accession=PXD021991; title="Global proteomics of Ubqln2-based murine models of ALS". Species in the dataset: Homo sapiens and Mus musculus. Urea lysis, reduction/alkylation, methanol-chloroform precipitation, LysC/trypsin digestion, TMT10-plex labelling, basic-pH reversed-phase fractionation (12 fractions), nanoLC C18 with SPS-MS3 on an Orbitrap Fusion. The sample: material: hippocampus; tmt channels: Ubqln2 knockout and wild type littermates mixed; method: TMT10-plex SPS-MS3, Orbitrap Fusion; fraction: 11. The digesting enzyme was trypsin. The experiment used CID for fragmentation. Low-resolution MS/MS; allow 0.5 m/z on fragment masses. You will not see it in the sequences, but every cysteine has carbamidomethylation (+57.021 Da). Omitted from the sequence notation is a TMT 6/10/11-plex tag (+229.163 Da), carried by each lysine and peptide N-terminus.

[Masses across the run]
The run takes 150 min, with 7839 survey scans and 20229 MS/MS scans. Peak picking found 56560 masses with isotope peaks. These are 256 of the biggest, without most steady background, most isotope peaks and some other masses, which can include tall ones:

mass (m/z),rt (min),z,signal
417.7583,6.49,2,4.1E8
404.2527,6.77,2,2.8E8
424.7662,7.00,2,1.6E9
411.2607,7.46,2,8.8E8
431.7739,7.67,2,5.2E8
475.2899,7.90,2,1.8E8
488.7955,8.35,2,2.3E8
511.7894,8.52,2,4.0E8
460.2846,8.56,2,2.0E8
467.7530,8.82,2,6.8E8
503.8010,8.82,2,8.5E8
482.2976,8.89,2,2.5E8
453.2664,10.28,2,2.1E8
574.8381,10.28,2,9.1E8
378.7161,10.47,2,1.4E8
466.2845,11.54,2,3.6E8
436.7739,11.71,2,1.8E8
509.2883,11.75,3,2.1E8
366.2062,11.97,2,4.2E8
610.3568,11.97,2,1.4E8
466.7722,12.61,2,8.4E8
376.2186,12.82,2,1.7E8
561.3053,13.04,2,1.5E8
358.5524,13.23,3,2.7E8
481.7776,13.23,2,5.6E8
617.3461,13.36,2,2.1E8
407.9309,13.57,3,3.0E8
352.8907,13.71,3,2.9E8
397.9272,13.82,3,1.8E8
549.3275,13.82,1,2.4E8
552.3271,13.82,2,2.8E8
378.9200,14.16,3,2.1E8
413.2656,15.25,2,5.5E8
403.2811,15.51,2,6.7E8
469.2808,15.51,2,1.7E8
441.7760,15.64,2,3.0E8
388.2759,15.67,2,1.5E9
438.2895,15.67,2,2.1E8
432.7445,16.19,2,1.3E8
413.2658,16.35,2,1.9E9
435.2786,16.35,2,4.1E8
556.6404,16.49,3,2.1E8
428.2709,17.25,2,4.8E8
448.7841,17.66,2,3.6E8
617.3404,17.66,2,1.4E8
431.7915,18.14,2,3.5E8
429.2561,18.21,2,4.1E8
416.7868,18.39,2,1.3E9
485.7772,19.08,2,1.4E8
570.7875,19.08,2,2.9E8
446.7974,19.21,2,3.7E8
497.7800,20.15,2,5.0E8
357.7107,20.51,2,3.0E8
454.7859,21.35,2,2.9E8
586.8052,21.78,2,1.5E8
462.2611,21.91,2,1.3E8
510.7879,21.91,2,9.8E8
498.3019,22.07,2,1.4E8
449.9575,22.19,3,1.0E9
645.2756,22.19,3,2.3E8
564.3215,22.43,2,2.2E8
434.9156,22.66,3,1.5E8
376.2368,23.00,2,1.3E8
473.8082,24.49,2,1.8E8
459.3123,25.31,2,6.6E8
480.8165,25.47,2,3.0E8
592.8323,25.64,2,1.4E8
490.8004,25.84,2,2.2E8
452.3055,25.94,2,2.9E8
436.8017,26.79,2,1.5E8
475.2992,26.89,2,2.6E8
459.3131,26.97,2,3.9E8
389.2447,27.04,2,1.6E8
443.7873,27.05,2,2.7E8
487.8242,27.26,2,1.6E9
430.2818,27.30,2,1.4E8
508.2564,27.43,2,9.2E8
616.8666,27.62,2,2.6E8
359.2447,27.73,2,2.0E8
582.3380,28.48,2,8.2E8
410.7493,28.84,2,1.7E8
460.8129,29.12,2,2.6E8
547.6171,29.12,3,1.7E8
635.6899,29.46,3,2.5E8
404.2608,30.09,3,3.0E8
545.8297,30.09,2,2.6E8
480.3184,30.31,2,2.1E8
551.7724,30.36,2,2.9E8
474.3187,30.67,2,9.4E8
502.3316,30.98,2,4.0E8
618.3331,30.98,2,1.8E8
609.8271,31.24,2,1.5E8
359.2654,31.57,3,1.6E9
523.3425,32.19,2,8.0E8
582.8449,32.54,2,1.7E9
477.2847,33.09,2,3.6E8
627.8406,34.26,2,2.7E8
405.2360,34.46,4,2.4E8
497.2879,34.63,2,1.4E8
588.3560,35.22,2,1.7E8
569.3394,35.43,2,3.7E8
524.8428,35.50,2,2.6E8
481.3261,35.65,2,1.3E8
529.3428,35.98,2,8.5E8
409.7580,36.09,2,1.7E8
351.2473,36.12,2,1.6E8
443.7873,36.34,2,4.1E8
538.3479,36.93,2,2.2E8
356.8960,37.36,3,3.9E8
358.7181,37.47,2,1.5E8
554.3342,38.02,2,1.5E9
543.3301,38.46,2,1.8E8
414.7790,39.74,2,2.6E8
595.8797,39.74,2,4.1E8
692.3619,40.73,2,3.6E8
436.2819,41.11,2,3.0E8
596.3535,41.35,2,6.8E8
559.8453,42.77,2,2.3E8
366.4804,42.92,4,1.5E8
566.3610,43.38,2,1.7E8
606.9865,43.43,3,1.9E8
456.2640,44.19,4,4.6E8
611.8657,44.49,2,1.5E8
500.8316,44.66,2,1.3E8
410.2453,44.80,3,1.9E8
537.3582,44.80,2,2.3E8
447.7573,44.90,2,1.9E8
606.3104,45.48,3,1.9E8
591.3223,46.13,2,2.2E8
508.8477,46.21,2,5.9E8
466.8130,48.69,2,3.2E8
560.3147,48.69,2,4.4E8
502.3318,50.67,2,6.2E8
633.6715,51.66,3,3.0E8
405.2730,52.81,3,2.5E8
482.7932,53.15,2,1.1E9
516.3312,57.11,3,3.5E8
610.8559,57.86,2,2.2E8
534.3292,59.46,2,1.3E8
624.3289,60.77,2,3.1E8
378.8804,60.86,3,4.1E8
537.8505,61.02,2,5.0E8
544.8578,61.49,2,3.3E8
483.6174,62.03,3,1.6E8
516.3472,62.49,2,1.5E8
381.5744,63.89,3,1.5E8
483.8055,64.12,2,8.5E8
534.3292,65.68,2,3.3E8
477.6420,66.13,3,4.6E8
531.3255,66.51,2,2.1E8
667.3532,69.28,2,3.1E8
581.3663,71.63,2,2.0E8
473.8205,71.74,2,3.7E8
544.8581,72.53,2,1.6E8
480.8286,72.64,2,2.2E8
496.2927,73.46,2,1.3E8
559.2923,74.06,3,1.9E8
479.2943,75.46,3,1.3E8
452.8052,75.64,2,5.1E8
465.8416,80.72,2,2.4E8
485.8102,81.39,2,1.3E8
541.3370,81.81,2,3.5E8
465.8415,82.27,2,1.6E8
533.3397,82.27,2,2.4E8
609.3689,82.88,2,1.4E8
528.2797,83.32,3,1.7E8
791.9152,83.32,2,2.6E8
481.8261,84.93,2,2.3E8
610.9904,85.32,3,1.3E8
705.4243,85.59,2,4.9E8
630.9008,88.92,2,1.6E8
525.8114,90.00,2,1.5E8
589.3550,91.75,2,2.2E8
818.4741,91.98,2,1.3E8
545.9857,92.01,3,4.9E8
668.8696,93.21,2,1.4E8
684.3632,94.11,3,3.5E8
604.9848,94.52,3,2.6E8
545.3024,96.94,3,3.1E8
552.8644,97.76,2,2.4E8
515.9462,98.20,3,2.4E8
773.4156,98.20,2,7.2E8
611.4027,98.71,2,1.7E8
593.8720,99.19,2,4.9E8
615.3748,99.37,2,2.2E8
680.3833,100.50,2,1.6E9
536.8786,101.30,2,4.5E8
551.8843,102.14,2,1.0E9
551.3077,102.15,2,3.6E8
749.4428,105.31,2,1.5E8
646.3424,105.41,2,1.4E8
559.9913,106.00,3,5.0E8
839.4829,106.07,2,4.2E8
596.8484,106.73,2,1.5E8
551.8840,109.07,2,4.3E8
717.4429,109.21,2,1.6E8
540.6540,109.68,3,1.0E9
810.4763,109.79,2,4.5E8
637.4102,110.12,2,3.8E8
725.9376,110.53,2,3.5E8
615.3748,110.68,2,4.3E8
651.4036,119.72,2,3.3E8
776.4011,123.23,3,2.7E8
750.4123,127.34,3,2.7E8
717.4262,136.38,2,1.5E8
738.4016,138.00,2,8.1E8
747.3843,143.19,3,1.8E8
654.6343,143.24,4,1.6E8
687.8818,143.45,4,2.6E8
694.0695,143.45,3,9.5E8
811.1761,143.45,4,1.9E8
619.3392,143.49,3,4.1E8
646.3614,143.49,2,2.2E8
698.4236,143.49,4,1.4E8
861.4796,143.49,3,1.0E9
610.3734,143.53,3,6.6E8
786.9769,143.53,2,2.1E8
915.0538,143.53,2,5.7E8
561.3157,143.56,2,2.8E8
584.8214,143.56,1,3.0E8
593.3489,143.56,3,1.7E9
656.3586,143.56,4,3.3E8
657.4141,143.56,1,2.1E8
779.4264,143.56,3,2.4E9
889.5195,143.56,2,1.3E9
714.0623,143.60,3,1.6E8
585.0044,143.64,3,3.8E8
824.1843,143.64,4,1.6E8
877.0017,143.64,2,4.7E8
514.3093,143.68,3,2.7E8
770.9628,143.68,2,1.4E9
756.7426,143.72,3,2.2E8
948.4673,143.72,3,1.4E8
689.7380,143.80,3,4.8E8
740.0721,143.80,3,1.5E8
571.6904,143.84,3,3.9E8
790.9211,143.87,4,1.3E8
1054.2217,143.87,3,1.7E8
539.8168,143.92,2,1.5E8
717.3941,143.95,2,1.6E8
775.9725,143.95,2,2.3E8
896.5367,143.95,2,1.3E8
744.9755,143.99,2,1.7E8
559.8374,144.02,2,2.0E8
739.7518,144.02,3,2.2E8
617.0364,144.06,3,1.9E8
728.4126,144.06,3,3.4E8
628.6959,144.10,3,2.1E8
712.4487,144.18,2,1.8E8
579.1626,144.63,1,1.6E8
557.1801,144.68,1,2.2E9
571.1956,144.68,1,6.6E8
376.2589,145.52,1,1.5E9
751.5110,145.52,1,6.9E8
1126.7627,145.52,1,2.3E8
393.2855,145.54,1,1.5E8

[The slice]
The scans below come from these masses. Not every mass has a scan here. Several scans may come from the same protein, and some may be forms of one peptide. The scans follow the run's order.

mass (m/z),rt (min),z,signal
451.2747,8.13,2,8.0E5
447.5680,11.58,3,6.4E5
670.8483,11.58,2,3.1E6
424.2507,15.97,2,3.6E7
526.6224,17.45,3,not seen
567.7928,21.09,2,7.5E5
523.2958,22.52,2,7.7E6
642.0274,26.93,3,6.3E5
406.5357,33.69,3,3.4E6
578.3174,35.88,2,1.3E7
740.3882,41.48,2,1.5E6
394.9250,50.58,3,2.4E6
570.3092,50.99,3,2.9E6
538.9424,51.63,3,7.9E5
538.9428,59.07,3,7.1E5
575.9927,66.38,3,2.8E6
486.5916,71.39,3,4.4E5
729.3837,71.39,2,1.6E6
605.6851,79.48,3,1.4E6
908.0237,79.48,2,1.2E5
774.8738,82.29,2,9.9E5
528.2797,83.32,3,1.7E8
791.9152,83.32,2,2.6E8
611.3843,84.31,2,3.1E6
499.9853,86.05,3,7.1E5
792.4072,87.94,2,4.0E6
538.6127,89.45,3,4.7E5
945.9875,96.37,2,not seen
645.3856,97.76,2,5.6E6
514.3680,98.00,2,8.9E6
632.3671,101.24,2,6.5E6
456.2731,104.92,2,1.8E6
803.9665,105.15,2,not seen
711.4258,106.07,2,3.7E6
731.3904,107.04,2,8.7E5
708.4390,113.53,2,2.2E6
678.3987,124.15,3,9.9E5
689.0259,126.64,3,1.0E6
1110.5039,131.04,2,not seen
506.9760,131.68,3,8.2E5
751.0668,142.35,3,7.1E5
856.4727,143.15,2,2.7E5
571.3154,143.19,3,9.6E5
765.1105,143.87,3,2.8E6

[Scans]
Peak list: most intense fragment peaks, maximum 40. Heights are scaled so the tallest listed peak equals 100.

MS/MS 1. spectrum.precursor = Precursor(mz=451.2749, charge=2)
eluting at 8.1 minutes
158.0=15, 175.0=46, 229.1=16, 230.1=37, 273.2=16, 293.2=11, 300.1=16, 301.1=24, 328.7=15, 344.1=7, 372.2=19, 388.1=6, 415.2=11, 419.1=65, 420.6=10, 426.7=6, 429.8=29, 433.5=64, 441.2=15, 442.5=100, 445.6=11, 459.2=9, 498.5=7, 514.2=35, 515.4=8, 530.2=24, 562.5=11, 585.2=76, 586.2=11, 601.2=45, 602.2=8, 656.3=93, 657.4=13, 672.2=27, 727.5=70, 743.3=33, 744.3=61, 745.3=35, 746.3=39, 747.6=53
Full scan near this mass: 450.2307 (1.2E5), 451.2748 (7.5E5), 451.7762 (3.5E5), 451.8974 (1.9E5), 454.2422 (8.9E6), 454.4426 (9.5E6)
Sequence: AAAAAAAR, very high
Protein: Protein phosphatase 1 regulatory subunit 12C (Ppp1r12c, Q3UMT1) (or a close relative)
Fragment matches: 175.0 = y1; 388.1 = y4; 459.2 = y5; 230.1 = y5^2; 530.2 = y6; 601.2 = y7; 301.1 = b1; 372.2 = b2; 514.2 = b4; 585.2 = b5; 656.3 = b6; 158.0 = y1-NH3; 229.1 = y2-NH3; 300.1 = y3-NH3; 441.2 = y5-H2O; 273.2 = a1; 344.1 = a2; 415.2 = a3; 442.5 = precursor-H2O^2; 586.2 = b5 13C; 602.2 = y7 13C; 657.4 = b6 13C

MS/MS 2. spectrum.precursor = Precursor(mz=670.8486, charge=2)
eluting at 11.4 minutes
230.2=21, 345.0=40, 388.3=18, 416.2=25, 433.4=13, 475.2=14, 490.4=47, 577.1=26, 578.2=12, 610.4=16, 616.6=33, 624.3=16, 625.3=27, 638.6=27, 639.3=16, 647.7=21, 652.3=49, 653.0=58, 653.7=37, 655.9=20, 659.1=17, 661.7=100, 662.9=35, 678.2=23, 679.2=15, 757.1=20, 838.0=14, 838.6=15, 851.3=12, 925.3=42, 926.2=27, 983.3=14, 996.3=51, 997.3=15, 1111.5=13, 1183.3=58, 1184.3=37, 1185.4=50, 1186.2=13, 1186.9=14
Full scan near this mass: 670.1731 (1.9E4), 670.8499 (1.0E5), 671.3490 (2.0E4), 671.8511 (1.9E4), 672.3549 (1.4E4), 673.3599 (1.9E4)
Sequence: DASCTSGGK, very high
Protein: 1-phosphatidylinositol 3-phosphate 5-kinase (Pikfyve, Q9Z1T6)
Fragment matches: 433.4 = y2; 490.4 = y3; 577.1 = y4; 678.2 = y5; 838.0 = y6; 925.3 = y7; 996.3 = y8; 345.0 = b1; 662.9 = b4; 851.3 = b6; 475.2 = a3; 416.2 = b2 or y2-NH3; 661.7 = precursor-H2O^2; 578.2 = y4 13C; 926.2 = y7 13C; 997.3 = y8 13C

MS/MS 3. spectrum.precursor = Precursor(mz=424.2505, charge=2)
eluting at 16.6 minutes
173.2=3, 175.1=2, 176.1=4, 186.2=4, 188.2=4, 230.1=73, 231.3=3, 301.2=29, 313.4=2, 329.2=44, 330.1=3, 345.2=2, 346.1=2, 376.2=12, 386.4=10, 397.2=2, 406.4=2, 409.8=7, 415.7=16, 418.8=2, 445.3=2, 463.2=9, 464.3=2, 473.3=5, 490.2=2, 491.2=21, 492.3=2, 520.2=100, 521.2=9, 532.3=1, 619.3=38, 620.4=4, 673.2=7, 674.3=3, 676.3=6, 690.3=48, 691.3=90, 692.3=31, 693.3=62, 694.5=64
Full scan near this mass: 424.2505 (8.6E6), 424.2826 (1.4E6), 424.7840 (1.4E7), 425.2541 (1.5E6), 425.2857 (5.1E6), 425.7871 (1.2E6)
Sequence: unknown

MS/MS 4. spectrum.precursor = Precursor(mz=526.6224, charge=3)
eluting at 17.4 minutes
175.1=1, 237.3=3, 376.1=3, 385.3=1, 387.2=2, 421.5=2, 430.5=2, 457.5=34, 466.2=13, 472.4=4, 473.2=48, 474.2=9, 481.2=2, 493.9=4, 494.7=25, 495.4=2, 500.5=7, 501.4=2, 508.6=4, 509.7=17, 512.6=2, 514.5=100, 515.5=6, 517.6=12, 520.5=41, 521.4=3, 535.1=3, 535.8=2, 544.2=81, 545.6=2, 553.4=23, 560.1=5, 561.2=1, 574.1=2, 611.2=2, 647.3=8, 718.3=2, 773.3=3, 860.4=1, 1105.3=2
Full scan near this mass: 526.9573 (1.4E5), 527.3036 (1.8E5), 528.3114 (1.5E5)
Sequence: QTDAQSASSPK, very high
Protein: Glutamate receptor-interacting protein 1 (Grip1, Q925T6)
Fragment matches: 376.1 = y1; 473.2 = y2; 237.3 = y2^2; 647.3 = y4; 718.3 = y5; 611.2 = y10^2; 574.1 = b3; 773.3 = b5; 430.5 = b6^2; 466.2 = b7^2; 509.7 = b8^2; 553.4 = b9^2; 494.7 = y8-NH3^2; 421.5 = b6-H2O^2; 457.5 = b7-H2O^2; 544.2 = b9-H2O^2; 520.5 = precursor-H2O^3; 474.2 = y2 13C

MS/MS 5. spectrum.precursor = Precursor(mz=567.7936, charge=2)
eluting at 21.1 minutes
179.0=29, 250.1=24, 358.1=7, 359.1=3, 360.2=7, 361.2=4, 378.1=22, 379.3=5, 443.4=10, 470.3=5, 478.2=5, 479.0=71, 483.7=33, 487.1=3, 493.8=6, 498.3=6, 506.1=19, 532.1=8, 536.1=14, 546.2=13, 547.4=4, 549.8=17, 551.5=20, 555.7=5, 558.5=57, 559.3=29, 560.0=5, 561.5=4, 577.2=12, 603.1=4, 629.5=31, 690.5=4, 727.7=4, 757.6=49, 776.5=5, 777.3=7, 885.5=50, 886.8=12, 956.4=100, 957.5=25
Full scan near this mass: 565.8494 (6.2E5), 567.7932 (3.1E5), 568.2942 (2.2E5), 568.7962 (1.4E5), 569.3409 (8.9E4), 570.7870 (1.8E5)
Sequence: QSLAQQAC, very high
Protein: E3 ubiquitin-protein ligase LRSAM1 (Lrsam1, Q80ZI6)
Fragment matches: 179.0 = y1; 250.1 = y2; 378.1 = y3; 506.1 = y4; 577.2 = y5; 777.3 = y7; 358.1 = b1; 629.5 = b4; 757.6 = b5; 885.5 = b6; 956.4 = b7; 360.2 = y3-H2O; 379.3 = y3 13C; 957.5 = b7 13C

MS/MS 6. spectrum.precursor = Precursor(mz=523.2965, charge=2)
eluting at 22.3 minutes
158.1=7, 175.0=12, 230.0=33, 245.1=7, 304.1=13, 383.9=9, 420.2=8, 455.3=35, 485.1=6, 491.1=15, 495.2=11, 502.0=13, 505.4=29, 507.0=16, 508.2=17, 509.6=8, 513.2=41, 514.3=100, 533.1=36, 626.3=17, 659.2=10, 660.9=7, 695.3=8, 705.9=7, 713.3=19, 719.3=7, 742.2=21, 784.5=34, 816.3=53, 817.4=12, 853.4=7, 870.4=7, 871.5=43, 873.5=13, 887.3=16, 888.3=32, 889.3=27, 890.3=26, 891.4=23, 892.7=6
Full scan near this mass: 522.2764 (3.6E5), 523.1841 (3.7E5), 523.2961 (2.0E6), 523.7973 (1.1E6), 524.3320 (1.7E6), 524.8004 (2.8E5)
Sequence: PGELSASR, very high
Protein: Ras-specific guanine nucleotide-releasing factor 1 (Rasgrf1, P27671)
Fragment matches: 175.0 = y1; 420.2 = y4; 533.1 = y5; 719.3 = y7; 513.2 = b3; 626.3 = b4; 713.3 = b5; 784.5 = b6; 871.5 = b7; 158.1 = y1-NH3; 245.1 = y2-NH3; 495.2 = b3-H2O; 695.3 = b5-H2O; 853.4 = b7-H2O; 485.1 = a3; 514.3 = precursor-H2O^2

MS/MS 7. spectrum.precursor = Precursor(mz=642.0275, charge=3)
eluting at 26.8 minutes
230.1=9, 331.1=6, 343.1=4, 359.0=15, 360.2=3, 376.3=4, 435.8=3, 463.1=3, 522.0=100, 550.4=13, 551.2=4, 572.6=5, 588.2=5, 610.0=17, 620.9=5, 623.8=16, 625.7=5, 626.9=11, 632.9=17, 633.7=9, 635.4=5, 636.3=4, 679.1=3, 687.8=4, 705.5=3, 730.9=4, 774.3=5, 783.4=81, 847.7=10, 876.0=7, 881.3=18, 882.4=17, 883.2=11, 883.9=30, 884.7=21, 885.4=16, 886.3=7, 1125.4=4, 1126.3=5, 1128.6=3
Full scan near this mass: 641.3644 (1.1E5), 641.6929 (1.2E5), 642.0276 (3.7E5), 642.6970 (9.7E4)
Sequence: EPGKGDTTESSK via the M+1 peak, very high
Protein: Tryptophan 5-hydroxylase 2 (Tph2, Q8CGV2)
Fragment matches: 376.3 = y1; 463.1 = y2; 550.4 = y3; 881.3 = y6; 783.4 = y11^2; 359.0 = b1; 435.8 = b4^2; 522.0 = b6^2; 730.9 = b10^2; 1125.4 = b7-H2O; 331.1 = a1; 360.2 = b1 13C

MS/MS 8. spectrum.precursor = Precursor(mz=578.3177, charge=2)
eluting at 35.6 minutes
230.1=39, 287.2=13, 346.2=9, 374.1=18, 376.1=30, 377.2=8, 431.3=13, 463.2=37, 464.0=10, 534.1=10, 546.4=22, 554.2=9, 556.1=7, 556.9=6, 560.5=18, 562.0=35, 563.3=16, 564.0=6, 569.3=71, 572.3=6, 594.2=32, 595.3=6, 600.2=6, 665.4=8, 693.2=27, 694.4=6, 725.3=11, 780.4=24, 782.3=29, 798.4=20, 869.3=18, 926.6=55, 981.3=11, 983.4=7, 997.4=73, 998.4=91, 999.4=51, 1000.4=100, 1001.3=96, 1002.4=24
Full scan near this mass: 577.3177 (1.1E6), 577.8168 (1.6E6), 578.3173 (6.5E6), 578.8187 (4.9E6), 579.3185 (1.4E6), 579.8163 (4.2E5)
Sequence: GSGMMSK, very high
Protein: Calretinin (Calb2, Q08331)
Fragment matches: 376.1 = y1; 463.2 = y2; 594.2 = y3; 725.3 = y4; 782.3 = y5; 869.3 = y6; 287.2 = b1; 374.1 = b2; 431.3 = b3; 693.2 = b5; 780.4 = b6; 346.2 = a2; 665.4 = a5; 569.3 = precursor-H2O^2; 377.2 = y1 13C; 464.0 = y2 13C; 595.3 = y3 13C; 694.4 = b5 13C

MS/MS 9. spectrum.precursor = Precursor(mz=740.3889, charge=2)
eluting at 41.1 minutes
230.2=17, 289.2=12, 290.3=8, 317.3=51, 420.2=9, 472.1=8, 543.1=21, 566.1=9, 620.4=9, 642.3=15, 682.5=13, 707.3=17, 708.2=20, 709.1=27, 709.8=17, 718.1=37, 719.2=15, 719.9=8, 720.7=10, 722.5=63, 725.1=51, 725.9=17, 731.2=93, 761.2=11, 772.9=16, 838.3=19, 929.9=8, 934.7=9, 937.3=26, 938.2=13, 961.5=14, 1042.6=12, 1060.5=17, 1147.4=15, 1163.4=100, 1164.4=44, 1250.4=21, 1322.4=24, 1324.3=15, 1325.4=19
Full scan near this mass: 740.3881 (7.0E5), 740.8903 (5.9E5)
Sequence: SPEVMSTVSGTR, very high
Protein: SH3 and multiple ankyrin repeat domains protein 2 (Shank2, Q80Z38)
Fragment matches: 420.2 = y4; 620.4 = y6; 707.3 = y7; 838.3 = y8; 937.3 = y9; 1163.4 = y11; 317.3 = b1; 543.1 = b3; 642.3 = b4; 961.5 = b7; 1060.5 = b8; 1147.4 = b9; 1042.6 = b8-H2O; 289.2 = a1; 731.2 = precursor-H2O^2; 938.2 = y9 13C; 1164.4 = y11 13C

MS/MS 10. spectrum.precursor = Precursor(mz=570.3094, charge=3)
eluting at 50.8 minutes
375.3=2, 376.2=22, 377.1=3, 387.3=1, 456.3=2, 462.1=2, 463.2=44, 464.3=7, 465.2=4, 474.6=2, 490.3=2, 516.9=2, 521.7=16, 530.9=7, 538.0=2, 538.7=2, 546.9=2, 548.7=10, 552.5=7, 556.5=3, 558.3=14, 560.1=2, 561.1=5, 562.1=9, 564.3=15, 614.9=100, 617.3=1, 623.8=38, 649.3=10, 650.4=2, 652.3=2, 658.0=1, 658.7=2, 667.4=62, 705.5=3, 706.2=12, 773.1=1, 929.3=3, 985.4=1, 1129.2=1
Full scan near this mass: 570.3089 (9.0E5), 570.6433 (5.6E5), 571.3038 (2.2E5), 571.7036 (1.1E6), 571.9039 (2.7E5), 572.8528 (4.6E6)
Sequence: GDQGGESSLSVSK, high
Protein: Semaphorin-7A (Sema7a, Q9QUR8)
Fragment matches: 376.2 = y1; 463.2 = y2; 649.3 = y4; 530.9 = b9^2; 623.8 = b11^2; 667.4 = b12^2; 929.3 = b8-H2O; 521.7 = b9-H2O^2; 614.9 = b11-H2O^2; 562.1 = y9^2 or y3; 564.3 = precursor-H2O^3; 377.1 = y1 13C; 464.3 = y2 13C; 650.4 = y4 13C

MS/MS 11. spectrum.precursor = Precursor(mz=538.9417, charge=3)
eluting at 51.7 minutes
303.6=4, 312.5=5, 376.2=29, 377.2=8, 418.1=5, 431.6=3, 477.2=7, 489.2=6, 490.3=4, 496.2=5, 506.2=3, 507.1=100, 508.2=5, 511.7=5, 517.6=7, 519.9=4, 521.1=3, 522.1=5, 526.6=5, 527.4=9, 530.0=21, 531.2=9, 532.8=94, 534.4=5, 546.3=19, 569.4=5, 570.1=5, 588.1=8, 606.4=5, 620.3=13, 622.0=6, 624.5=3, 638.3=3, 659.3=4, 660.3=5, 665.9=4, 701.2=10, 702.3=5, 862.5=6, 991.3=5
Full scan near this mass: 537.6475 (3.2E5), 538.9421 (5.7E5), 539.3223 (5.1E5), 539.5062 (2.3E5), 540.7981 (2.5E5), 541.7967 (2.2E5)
Sequence: M[+15.9949]QEDIEM[+15.9949]TK, very high
Protein: Excitatory amino acid transporter 2 (Slc1a2, P43006)
Fragment matches: 376.2 = y1; 624.5 = y3; 862.5 = b5; 431.6 = b5^2; 991.3 = b6; 496.2 = b6^2; 620.3 = b8^2 or y8^2; 532.8 = precursor-H2O^3

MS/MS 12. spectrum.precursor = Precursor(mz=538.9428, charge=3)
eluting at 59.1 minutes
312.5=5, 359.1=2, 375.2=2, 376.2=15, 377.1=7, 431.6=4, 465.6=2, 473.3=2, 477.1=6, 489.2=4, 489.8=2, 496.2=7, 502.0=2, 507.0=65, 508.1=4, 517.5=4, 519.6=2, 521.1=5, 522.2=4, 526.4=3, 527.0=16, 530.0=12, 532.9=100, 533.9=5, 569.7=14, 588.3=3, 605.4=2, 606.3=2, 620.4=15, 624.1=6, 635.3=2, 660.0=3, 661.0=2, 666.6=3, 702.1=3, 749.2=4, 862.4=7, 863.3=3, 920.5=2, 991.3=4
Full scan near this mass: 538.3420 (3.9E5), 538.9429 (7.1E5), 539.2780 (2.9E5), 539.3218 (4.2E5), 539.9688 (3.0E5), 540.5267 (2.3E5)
The same precursor as scan 11, but 7 min later. Shared peaks include scan 11's b5, b5^2, b6, b6^2, y1 and y3.
Sequence: M[+15.9949]QEDIEM[+15.9949]TK, very high
Protein: Excitatory amino acid transporter 2 (Slc1a2, P43006)
Fragment matches: 376.2 = y1; 624.1 = y3; 312.5 = y3^2; 749.2 = b4; 862.4 = b5; 431.6 = b5^2; 991.3 = b6; 496.2 = b6^2; 569.7 = b7^2; 620.4 = b8^2; 532.9 = precursor-H2O^3; 863.3 = b5 13C

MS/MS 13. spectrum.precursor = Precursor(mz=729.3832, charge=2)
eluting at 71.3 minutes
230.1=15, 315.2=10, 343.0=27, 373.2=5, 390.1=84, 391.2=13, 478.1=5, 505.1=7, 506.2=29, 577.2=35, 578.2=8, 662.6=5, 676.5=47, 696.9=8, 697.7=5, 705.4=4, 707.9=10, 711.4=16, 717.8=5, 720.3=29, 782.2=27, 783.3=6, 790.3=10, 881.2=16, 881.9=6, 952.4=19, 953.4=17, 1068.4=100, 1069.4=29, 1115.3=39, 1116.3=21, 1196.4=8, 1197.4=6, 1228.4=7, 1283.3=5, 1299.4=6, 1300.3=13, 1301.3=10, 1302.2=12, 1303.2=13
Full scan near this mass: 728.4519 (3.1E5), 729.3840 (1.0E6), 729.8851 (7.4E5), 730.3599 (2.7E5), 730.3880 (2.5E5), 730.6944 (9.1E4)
Sequence: LYAVGGYDGASR, very high
Protein: Kelch-like protein 2 (Klhl2, Q8JZP3) (or a close relative)
Fragment matches: 390.1 = y4; 505.1 = y5; 782.2 = y8; 881.2 = y9; 952.4 = y10; 1115.3 = y11; 343.0 = b1; 506.2 = b2; 577.2 = b3; 676.5 = b4; 790.3 = b6; 1068.4 = b8; 1196.4 = b10; 1283.3 = b11; 373.2 = y4-NH3; 315.2 = a1; 478.1 = a2; 705.4 = a5; 720.3 = precursor-H2O^2; 391.2 = y4 13C; 578.2 = b3 13C; 783.3 = y8 13C; 1069.4 = b8 13C; 1116.3 = y11 13C; 1197.4 = b10 13C

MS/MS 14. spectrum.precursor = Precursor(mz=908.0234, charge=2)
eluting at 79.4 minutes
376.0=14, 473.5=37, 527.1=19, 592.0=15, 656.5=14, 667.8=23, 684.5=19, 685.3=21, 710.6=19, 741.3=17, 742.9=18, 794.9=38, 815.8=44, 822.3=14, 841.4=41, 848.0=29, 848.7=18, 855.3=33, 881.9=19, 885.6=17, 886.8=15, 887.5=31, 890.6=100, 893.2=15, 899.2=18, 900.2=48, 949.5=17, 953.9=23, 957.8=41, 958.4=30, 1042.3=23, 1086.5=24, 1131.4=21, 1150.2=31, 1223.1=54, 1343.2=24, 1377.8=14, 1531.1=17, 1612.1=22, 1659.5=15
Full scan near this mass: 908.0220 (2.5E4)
Sequence: ALNGVSSPVSSNPK, high
Protein: Protein phosphatase 1 regulatory subunit 12C (Ppp1r12c, Q3UMT1)
Fragment matches: 473.5 = y2; 957.8 = y7; 684.5 = b5; 656.5 = y4-H2O or a5; 899.2 = precursor-H2O^2

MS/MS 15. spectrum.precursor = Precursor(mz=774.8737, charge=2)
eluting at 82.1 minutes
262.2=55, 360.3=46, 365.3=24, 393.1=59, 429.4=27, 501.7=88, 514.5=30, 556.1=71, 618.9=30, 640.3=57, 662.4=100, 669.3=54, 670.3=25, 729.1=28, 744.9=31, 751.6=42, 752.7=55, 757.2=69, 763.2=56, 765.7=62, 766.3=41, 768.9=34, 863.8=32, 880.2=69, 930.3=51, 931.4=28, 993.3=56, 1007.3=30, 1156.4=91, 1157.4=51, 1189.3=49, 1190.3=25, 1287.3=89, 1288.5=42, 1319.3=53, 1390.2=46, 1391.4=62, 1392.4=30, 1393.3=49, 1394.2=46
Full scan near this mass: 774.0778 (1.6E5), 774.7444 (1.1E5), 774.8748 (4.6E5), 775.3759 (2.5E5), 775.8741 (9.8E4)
Sequence: YYLTCPMESR, high
Protein: Semaphorin-7A (Sema7a, Q9QUR8)
Fragment matches: 880.2 = y7; 993.3 = y8; 1156.4 = y9; 393.1 = b1; 556.1 = b2; 669.3 = b3; 930.3 = b5; 1287.3 = b8; 365.3 = a1; 765.7 = precursor-H2O^2; 670.3 = b3 13C; 931.4 = b5 13C; 1157.4 = y9 13C; 1288.5 = b8 13C

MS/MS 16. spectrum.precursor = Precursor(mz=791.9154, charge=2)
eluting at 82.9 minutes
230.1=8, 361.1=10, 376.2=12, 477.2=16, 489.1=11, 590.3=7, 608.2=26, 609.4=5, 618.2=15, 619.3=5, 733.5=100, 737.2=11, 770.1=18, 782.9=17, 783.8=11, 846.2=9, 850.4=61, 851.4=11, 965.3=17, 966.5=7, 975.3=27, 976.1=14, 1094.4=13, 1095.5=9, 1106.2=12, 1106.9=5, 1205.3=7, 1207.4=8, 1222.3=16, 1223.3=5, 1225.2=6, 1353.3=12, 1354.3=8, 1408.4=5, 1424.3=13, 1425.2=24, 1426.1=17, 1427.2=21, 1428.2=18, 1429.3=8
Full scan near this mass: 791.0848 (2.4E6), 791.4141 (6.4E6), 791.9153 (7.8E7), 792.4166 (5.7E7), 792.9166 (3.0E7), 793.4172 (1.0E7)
Sequence: MQEDIEMTK, very high
Protein: Excitatory amino acid transporter 2 (Slc1a2, P43006)
Fragment matches: 376.2 = y1; 477.2 = y2; 608.2 = y3; 737.2 = y4; 850.4 = y5; 965.3 = y6; 1094.4 = y7; 361.1 = b1; 489.1 = b2; 618.2 = b3; 846.2 = b5; 975.3 = b6; 1106.2 = b7; 1207.4 = b8; 782.9 = precursor-H2O^2; 609.4 = y3 13C; 619.3 = b3 13C; 851.4 = y5 13C; 966.5 = y6 13C; 1095.5 = y7 13C

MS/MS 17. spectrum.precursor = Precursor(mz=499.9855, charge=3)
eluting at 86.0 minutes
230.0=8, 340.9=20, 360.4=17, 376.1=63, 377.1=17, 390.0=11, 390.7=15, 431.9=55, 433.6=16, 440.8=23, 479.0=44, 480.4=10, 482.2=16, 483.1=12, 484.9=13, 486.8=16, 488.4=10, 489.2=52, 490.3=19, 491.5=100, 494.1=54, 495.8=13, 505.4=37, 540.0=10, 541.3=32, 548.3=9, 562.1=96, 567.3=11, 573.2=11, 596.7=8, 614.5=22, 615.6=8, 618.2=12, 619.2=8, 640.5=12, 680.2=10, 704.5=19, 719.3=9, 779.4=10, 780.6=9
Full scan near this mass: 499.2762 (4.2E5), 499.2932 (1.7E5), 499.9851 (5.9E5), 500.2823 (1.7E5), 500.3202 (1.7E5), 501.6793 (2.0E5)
Sequence: HTVLVTELK, very high
Protein: Janus kinase and microtubule-interacting protein 2 (JAKMIP2, Q96AA8, Homo sapiens)
Fragment matches: 376.1 = y1; 489.2 = y2; 618.2 = y3; 719.3 = y4; 360.4 = y4^2; 567.3 = b3; 680.2 = b4; 340.9 = b4^2; 779.4 = b5; 390.7 = b5^2; 440.8 = b6^2; 505.4 = b7^2; 562.1 = b8^2; 431.9 = b6-H2O^2; 494.1 = precursor-H2O^3; 377.1 = y1 13C; 490.3 = y2 13C

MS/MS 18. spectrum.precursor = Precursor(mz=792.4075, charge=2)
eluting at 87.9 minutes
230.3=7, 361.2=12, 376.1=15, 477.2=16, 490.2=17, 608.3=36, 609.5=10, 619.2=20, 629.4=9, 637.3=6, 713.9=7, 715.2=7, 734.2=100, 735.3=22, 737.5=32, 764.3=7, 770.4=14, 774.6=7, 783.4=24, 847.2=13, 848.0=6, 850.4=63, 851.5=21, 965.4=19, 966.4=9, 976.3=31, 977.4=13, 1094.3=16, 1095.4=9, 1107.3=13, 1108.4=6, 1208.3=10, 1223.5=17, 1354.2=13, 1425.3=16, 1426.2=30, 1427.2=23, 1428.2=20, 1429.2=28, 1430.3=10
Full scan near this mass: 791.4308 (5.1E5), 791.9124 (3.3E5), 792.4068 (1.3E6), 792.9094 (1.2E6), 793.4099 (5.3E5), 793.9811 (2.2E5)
Compared with scan 16, this peptide measures about 0.98 Da heavier. Recurring here: that scan's b1, y1, y2, y3, y4, y5, y6 and y7.
Sequence: MQ[+0.9840]EDIEMTK, very high
Protein: Excitatory amino acid transporter 2 (Slc1a2, P43006)
Fragment matches: 376.1 = y1; 477.2 = y2; 608.3 = y3; 737.5 = y4; 850.4 = y5; 965.4 = y6; 1094.3 = y7; 1223.5 = y8; 361.2 = b1; 490.2 = b2; 619.2 = b3; 734.2 = b4; 847.2 = b5; 976.3 = b6; 1107.3 = b7; 1208.3 = b8; 783.4 = precursor-H2O^2; 609.5 = y3 13C; 735.3 = b4 13C; 848.0 = b5 13C; 851.5 = y5 13C; 966.4 = y6 13C; 977.4 = b6 13C; 1095.4 = y7 13C; 1108.4 = b7 13C

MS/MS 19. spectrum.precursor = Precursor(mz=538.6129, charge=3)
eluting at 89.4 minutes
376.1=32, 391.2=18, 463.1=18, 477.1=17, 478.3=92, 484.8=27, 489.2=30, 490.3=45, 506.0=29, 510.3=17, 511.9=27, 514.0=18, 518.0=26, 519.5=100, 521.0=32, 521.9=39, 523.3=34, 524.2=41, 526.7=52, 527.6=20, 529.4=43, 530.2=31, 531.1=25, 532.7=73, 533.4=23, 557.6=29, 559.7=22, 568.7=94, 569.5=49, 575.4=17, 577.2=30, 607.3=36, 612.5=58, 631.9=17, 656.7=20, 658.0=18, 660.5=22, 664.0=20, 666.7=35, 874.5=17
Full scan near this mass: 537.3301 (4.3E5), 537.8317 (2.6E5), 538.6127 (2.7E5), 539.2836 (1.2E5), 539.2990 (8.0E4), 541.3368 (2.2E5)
Sequence: EVSLTDYVSSER, high
Protein: 85/88 kDa calcium-independent phospholipase A2 (Pla2g6, P97819)
Fragment matches: 391.2 = y3; 478.3 = y4; 577.2 = y5; 874.5 = b6; 519.5 = b7^2; 568.7 = b8^2; 612.5 = b9^2; 510.3 = b7-H2O^2; 532.7 = precursor-H2O^3

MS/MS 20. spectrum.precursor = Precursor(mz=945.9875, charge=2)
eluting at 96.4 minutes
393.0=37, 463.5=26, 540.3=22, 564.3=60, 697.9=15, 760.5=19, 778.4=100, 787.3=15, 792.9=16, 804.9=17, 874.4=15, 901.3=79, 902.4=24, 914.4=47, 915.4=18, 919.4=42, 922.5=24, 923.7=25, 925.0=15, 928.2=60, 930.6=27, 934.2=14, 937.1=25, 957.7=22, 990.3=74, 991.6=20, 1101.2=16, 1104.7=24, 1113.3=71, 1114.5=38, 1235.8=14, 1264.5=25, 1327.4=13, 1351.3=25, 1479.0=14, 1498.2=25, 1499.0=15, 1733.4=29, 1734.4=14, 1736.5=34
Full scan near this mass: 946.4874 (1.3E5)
Sequence: YFSCNPDTITSK, very high
Protein: PH and SEC7 domain-containing protein 3 (Psd3, Q2PFD7)
Fragment matches: 564.3 = y3; 778.4 = y5; 990.3 = y7; 1104.7 = y8; 1264.5 = y9; 1351.3 = y10; 393.0 = b1; 540.3 = b2; 787.3 = b4; 901.3 = b5; 1113.3 = b7; 1327.4 = b9; 760.5 = y5-H2O; 937.1 = precursor-H2O^2; 902.4 = b5 13C

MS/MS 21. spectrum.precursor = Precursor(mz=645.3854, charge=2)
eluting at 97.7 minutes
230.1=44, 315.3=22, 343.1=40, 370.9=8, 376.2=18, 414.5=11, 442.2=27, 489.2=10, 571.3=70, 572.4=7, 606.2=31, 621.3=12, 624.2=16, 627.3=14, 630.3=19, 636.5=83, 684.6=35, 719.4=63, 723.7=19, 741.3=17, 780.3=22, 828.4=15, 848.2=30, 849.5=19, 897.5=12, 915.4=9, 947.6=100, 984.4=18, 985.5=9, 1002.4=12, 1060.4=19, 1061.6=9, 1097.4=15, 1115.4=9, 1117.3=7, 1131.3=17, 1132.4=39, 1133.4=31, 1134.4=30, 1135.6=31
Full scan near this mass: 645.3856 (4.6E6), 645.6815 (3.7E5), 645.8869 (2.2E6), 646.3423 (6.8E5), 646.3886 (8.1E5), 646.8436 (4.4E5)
Sequence: LVELGSSSLR, very high
Protein: Leucine-rich repeat and fibronectin type-III domain-containing protein 4 (Lrfn4, Q80XU8)
Fragment matches: 606.2 = y6; 719.4 = y7; 848.2 = y8; 947.6 = y9; 343.1 = b1; 442.2 = b2; 571.3 = b3; 684.6 = b4; 741.3 = b5; 828.4 = b6; 915.4 = b7; 1002.4 = b8; 1115.4 = b9; 897.5 = b7-H2O; 984.4 = b8-H2O; 1097.4 = b9-H2O; 315.3 = a1; 636.5 = precursor-H2O^2; 572.4 = b3 13C; 985.5 = b8-H2O 13C

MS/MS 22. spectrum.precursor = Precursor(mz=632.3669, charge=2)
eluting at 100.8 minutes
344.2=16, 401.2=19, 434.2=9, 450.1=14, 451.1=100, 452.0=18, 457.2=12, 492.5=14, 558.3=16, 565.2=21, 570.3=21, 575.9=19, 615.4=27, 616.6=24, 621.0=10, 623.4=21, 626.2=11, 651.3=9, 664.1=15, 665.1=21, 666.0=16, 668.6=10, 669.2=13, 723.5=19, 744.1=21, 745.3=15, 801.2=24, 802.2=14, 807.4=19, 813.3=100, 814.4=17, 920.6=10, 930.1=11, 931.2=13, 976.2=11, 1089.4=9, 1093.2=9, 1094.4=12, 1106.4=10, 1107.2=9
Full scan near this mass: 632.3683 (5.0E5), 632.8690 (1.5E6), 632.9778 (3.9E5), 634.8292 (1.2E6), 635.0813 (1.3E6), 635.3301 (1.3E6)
Sequence: NIIQDYIR, very high
Protein: Ras-specific guanine nucleotide-releasing factor 1 (Rasgrf1, P27671)
Fragment matches: 451.1 = y3; 807.4 = y6; 920.6 = y7; 344.2 = b1; 457.2 = b2; 570.3 = b3; 813.3 = b5; 976.2 = b6; 1089.4 = b7; 434.2 = y3-NH3; 623.4 = precursor-H2O^2; 452.0 = y3 13C; 814.4 = b5 13C

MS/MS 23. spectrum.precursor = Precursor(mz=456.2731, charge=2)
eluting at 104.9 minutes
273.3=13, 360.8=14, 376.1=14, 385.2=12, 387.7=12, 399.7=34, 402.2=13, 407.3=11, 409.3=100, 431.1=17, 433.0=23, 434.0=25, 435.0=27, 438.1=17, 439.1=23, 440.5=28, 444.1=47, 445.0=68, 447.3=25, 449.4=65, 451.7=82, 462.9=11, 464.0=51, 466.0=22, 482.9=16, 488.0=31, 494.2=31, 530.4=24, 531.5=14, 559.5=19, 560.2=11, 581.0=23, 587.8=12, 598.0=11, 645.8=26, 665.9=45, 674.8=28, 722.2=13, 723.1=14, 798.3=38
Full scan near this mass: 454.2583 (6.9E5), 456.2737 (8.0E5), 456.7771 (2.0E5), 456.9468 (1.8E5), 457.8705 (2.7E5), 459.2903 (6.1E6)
Sequence: not identified

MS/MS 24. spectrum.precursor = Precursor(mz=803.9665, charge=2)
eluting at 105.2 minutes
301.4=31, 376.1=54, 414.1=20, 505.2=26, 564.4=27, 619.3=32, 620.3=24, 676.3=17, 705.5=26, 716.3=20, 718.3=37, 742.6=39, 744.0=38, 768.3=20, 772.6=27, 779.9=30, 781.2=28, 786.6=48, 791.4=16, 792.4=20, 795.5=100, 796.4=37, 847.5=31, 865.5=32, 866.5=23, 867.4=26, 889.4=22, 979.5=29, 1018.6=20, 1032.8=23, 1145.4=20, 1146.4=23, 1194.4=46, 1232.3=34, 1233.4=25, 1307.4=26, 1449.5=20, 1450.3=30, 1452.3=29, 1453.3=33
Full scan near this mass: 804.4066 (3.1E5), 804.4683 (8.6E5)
Sequence: AINTICSLEK, very high
Protein: Anaphase-promoting complex subunit 7 (Anapc7, Q9WVM3)
Fragment matches: 376.1 = y1; 505.2 = y2; 705.5 = y4; 865.5 = y5; 301.4 = b1; 414.1 = b2; 742.6 = b5

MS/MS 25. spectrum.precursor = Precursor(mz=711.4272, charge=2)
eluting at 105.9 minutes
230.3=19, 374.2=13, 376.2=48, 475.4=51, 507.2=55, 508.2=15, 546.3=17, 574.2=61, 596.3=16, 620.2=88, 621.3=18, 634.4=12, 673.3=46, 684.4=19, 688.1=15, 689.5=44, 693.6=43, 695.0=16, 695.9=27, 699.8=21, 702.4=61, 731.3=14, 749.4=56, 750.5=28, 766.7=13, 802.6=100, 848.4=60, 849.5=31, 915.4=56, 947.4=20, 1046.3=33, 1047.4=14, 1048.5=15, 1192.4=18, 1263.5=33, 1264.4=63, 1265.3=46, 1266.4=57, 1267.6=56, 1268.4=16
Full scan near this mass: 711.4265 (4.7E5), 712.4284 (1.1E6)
Sequence: GSTVVELMK, very high
Protein: Glutamate receptor-interacting protein 1 (Grip1, Q925T6)
Fragment matches: 376.2 = y1; 507.2 = y2; 620.2 = y3; 749.4 = y4; 848.4 = y5; 947.4 = y6; 1048.5 = y7; 374.2 = b2; 574.2 = b4; 673.3 = b5; 915.4 = b7; 1046.3 = b8; 731.3 = y4-H2O; 702.4 = precursor-H2O^2; 508.2 = y2 13C; 621.3 = y3 13C; 750.5 = y4 13C; 849.5 = y5 13C; 1047.4 = b8 13C

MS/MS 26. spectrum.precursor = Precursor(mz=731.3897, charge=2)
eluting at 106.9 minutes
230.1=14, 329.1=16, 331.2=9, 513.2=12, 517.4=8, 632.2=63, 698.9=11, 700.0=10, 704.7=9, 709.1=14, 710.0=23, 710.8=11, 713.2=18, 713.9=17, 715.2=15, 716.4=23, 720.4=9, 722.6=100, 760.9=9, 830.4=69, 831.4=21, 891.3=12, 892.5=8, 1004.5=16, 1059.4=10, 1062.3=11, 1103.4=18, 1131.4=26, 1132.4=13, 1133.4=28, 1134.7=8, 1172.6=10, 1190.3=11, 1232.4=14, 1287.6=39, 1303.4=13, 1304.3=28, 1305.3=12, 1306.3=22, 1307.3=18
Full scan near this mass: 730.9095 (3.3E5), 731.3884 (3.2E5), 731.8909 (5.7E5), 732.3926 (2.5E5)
Sequence: TWDCVLVSPR, very high
Protein: 85/88 kDa calcium-independent phospholipase A2 (Pla2g6, P97819)
Fragment matches: 830.4 = y7; 1131.4 = y9; 331.2 = b1; 632.2 = b3; 891.3 = b5; 1004.5 = b6; 1103.4 = b7; 1287.6 = b9; 1172.6 = b8-H2O; 722.6 = precursor-H2O^2; 831.4 = y7 13C; 892.5 = b5 13C; 1132.4 = y9 13C

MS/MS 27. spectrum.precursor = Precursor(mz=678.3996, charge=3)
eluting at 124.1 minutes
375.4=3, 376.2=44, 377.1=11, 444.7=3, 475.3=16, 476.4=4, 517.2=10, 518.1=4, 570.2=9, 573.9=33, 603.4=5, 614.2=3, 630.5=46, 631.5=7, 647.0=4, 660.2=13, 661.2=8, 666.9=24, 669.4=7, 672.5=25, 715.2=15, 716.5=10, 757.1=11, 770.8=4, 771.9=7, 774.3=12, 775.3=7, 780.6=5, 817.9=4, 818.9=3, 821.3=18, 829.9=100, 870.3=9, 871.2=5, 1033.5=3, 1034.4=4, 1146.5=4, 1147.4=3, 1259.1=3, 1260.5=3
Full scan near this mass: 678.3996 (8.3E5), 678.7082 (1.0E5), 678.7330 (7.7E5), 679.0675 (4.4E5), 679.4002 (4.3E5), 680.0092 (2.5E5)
Sequence: QIENGVYLINGQVK, very high
Protein: Protein odr-4 homolog (Odr4, Q4PJX1)
Fragment matches: 376.2 = y1; 475.3 = y2; 603.4 = y3; 774.3 = y5; 870.3 = b6; 1033.5 = b7; 517.2 = b7^2; 1146.5 = b8; 573.9 = b8^2; 630.5 = b9^2; 829.9 = b13^2; 660.2 = y4 or y10^2; 672.5 = precursor-H2O^3; 377.1 = y1 13C; 476.4 = y2 13C; 775.3 = y5 13C; 871.2 = b6 13C; 1147.4 = b8 13C

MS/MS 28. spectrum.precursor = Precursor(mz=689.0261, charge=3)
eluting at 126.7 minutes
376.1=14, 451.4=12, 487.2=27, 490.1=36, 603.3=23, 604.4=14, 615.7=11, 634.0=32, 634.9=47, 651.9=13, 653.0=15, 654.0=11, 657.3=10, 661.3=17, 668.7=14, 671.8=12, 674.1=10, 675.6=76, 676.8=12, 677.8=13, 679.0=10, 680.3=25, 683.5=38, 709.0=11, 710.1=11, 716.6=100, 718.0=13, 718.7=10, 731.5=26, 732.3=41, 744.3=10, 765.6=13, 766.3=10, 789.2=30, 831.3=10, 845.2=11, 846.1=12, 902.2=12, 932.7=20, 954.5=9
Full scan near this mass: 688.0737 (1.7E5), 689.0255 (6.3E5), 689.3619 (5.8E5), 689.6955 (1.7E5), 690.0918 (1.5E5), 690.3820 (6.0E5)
Sequence: AFADMHACTDLLNK, very high
Protein: Kelch-like protein 2 (Klhl2, Q8JZP3)
Fragment matches: 376.1 = y1; 490.1 = y2; 603.3 = y3; 831.3 = y5; 634.0 = b4; 902.2 = b6; 487.2 = b7^2; 675.6 = b10^2; 845.2 = b13^2; 716.6 = y4 or y10^2

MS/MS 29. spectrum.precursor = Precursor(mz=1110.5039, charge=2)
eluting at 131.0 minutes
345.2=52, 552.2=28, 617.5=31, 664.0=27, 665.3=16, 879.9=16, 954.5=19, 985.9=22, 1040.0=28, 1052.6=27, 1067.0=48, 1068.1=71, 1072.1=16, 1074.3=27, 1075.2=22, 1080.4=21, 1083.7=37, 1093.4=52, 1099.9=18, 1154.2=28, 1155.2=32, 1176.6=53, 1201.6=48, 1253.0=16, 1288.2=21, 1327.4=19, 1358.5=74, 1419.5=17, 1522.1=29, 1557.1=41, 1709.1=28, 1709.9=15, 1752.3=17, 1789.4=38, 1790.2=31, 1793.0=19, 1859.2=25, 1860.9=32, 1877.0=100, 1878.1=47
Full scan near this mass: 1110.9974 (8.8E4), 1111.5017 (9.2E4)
Sequence: unidentified

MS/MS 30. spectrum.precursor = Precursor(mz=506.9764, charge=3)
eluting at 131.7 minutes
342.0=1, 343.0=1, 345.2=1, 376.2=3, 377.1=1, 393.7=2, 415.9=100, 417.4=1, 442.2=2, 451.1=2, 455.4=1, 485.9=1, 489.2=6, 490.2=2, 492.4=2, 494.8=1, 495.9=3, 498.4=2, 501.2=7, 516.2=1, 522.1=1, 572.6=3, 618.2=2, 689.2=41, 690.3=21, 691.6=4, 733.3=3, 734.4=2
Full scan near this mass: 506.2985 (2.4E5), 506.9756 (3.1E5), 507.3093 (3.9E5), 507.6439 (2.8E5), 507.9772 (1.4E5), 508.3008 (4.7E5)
Sequence: QFLAPPM[+15.9949]LK, very high
Protein: SH3 and multiple ankyrin repeat domains protein 2 (Shank2, Q80Z38)
Fragment matches: 376.2 = y1; 489.2 = y2; 733.3 = y4; 415.9 = y5^2; 451.1 = y6^2; 618.2 = b3; 689.2 = b4; 393.7 = b5^2; 377.1 = y1 13C; 490.2 = y2 13C; 690.3 = b4 13C; 734.4 = y4 13C

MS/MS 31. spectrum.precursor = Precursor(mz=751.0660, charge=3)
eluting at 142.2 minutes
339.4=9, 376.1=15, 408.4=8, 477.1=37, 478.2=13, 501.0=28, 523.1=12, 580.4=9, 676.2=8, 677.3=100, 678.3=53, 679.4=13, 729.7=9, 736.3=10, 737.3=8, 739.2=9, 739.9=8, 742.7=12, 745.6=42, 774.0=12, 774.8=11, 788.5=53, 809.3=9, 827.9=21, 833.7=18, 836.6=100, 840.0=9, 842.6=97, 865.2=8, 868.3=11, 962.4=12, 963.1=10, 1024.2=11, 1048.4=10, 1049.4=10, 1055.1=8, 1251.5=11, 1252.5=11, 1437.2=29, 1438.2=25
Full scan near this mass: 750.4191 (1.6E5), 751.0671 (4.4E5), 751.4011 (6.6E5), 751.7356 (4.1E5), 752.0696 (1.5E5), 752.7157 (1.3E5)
Sequence: VLMYGTELDADHPGFK, very high
Protein: Tryptophan 5-hydroxylase 2 (Tph2, Q8CGV2)
Fragment matches: 376.1 = y1; 523.1 = y2; 580.4 = y3; 677.3 = y4; 339.4 = y4^2; 729.7 = y11^2; 840.0 = y13^2; 962.4 = y15^2; 736.3 = b4; 1251.5 = b9; 836.6 = b13^2; 865.2 = b14^2; 678.3 = y4 13C; 1252.5 = b9 13C

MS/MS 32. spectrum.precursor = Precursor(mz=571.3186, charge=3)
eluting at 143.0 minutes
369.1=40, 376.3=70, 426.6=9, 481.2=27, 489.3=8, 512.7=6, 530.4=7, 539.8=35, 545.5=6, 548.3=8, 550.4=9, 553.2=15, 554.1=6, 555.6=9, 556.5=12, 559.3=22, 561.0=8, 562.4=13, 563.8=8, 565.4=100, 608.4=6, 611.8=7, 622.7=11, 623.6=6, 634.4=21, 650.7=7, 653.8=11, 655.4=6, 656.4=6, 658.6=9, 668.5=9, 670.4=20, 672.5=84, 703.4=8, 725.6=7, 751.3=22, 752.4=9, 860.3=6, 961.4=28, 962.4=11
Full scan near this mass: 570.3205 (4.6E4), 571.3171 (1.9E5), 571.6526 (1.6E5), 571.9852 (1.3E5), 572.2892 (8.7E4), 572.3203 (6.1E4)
Sequence: TGVFPETPWVPPR, high
Protein: 1-acyl-sn-glycerol-3-phosphate acyltransferase delta (Agpat4, Q8K4X7)
Fragment matches: 369.1 = y3; 751.3 = y6; 376.3 = y6^2; 426.6 = y7^2; 539.8 = y9^2; 634.4 = b4; 860.3 = b6; 961.4 = b7; 481.2 = b7^2; 622.7 = b9^2; 672.5 = b10^2; 703.4 = a5; 565.4 = precursor-H2O^3; 752.4 = y6 13C; 962.4 = b7 13C

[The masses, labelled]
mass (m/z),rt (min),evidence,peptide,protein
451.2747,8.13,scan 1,AAAAAAAR,Ppp1r12c (or a close relative)
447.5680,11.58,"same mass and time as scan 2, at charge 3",DASCTSGGK,Pikfyve
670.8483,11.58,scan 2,DASCTSGGK,Pikfyve
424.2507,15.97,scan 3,unknown,-
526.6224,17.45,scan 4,QTDAQSASSPK,Grip1
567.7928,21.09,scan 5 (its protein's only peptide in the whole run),QSLAQQAC,Lrsam1 (rests on one peptide)
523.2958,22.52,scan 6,PGELSASR,Rasgrf1
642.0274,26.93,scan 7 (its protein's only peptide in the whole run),EPGKGDTTESSK via the M+1 peak,Tph2 (rests on one peptide)
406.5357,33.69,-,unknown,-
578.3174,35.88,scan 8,GSGMMSK,Calb2
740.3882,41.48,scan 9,SPEVMSTVSGTR,Shank2
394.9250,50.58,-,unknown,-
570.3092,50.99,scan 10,GDQGGESSLSVSK,Sema7a
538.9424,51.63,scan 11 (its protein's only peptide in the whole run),M[+15.9949]QEDIEM[+15.9949]TK,Slc1a2 (rests on one peptide)
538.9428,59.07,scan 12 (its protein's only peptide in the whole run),M[+15.9949]QEDIEM[+15.9949]TK,Slc1a2 (rests on one peptide)
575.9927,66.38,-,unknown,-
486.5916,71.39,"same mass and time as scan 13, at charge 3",LYAVGGYDGASR,Klhl2 (or a close relative)
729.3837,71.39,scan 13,LYAVGGYDGASR,Klhl2 (or a close relative)
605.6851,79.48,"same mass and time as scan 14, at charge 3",ALNGVSSPVSSNPK,Ppp1r12c
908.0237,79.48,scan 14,ALNGVSSPVSSNPK,Ppp1r12c
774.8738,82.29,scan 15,YYLTCPMESR,Sema7a
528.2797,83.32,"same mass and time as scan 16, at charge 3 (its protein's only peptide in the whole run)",MQEDIEMTK,Slc1a2 (rests on one peptide)
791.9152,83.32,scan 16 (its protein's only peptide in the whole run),MQEDIEMTK,Slc1a2 (rests on one peptide)
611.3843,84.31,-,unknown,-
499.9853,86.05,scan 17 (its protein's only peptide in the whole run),HTVLVTELK,JAKMIP2 (rests on one peptide)
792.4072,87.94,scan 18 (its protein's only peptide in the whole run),MQ[+0.9840]EDIEMTK,Slc1a2 (rests on one peptide)
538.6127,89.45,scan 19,EVSLTDYVSSER,Pla2g6
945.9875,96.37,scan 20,YFSCNPDTITSK,Psd3
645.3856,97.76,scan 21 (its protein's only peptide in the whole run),LVELGSSSLR,Lrfn4 (rests on one peptide)
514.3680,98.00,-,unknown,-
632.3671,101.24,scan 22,NIIQDYIR,Rasgrf1
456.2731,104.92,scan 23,unknown,-
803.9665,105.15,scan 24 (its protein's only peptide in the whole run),AINTICSLEK,Anapc7 (rests on one peptide)
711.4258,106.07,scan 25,GSTVVELMK,Grip1
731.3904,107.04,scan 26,TWDCVLVSPR,Pla2g6
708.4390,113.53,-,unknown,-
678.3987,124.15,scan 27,QIENGVYLINGQVK,Odr4
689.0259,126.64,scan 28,AFADMHACTDLLNK,Klhl2
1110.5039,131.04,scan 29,unknown,-
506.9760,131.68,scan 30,QFLAPPM[+15.9949]LK,Shank2
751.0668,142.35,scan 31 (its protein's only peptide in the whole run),VLMYGTELDADHPGFK,Tph2 (rests on one peptide)
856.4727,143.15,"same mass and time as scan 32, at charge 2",TGVFPETPWVPPR,Agpat4
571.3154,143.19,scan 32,TGVFPETPWVPPR,Agpat4
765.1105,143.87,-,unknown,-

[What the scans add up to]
- Scans 1 and 14: 2 peptides of Protein phosphatase 1 regulatory subunit 12C (Ppp1r12c, Q3UMT1). These scans cover residues 14-21 and 397-410 of its 782 residues. 1 of the peptides could also come from a close relative.
- Scans 4 and 25: 2 peptides of Glutamate receptor-interacting protein 1 (Grip1, Q925T6). These scans cover residues 50-58 and 753-763 of its 1127 residues.
- Scans 6 and 22: 2 peptides of Ras-specific guanine nucleotide-releasing factor 1 (Rasgrf1, P27671). These scans cover residues 228-235 and 812-819 of its 1262 residues.
- Scans 7 and 31: 2 peptides of Tryptophan 5-hydroxylase 2 (Tph2, Q8CGV2). These scans cover residues 50-61 and 166-181 of its 488 residues.
- Scans 9 and 30: 2 peptides of SH3 and multiple ankyrin repeat domains protein 2 (Shank2, Q80Z38). These scans cover residues 490-498 and 1286-1297 of its 1476 residues.
- Scans 10 and 15: 2 peptides of Semaphorin-7A (Sema7a, Q9QUR8). These scans cover residues 266-278 and 560-569 of its 664 residues.
- Scans 13 and 28: 2 peptides of Kelch-like protein 2 (Klhl2, Q8JZP3). These scans cover residues 163-176 and 449-460 of its 593 residues. 1 of the peptides could also come from a close relative.
- Scans 19 and 26: 2 peptides of 85/88 kDa calcium-independent phospholipase A2 (Pla2g6, P97819). These scans cover residues 26-37 and 54-63 of its 807 residues.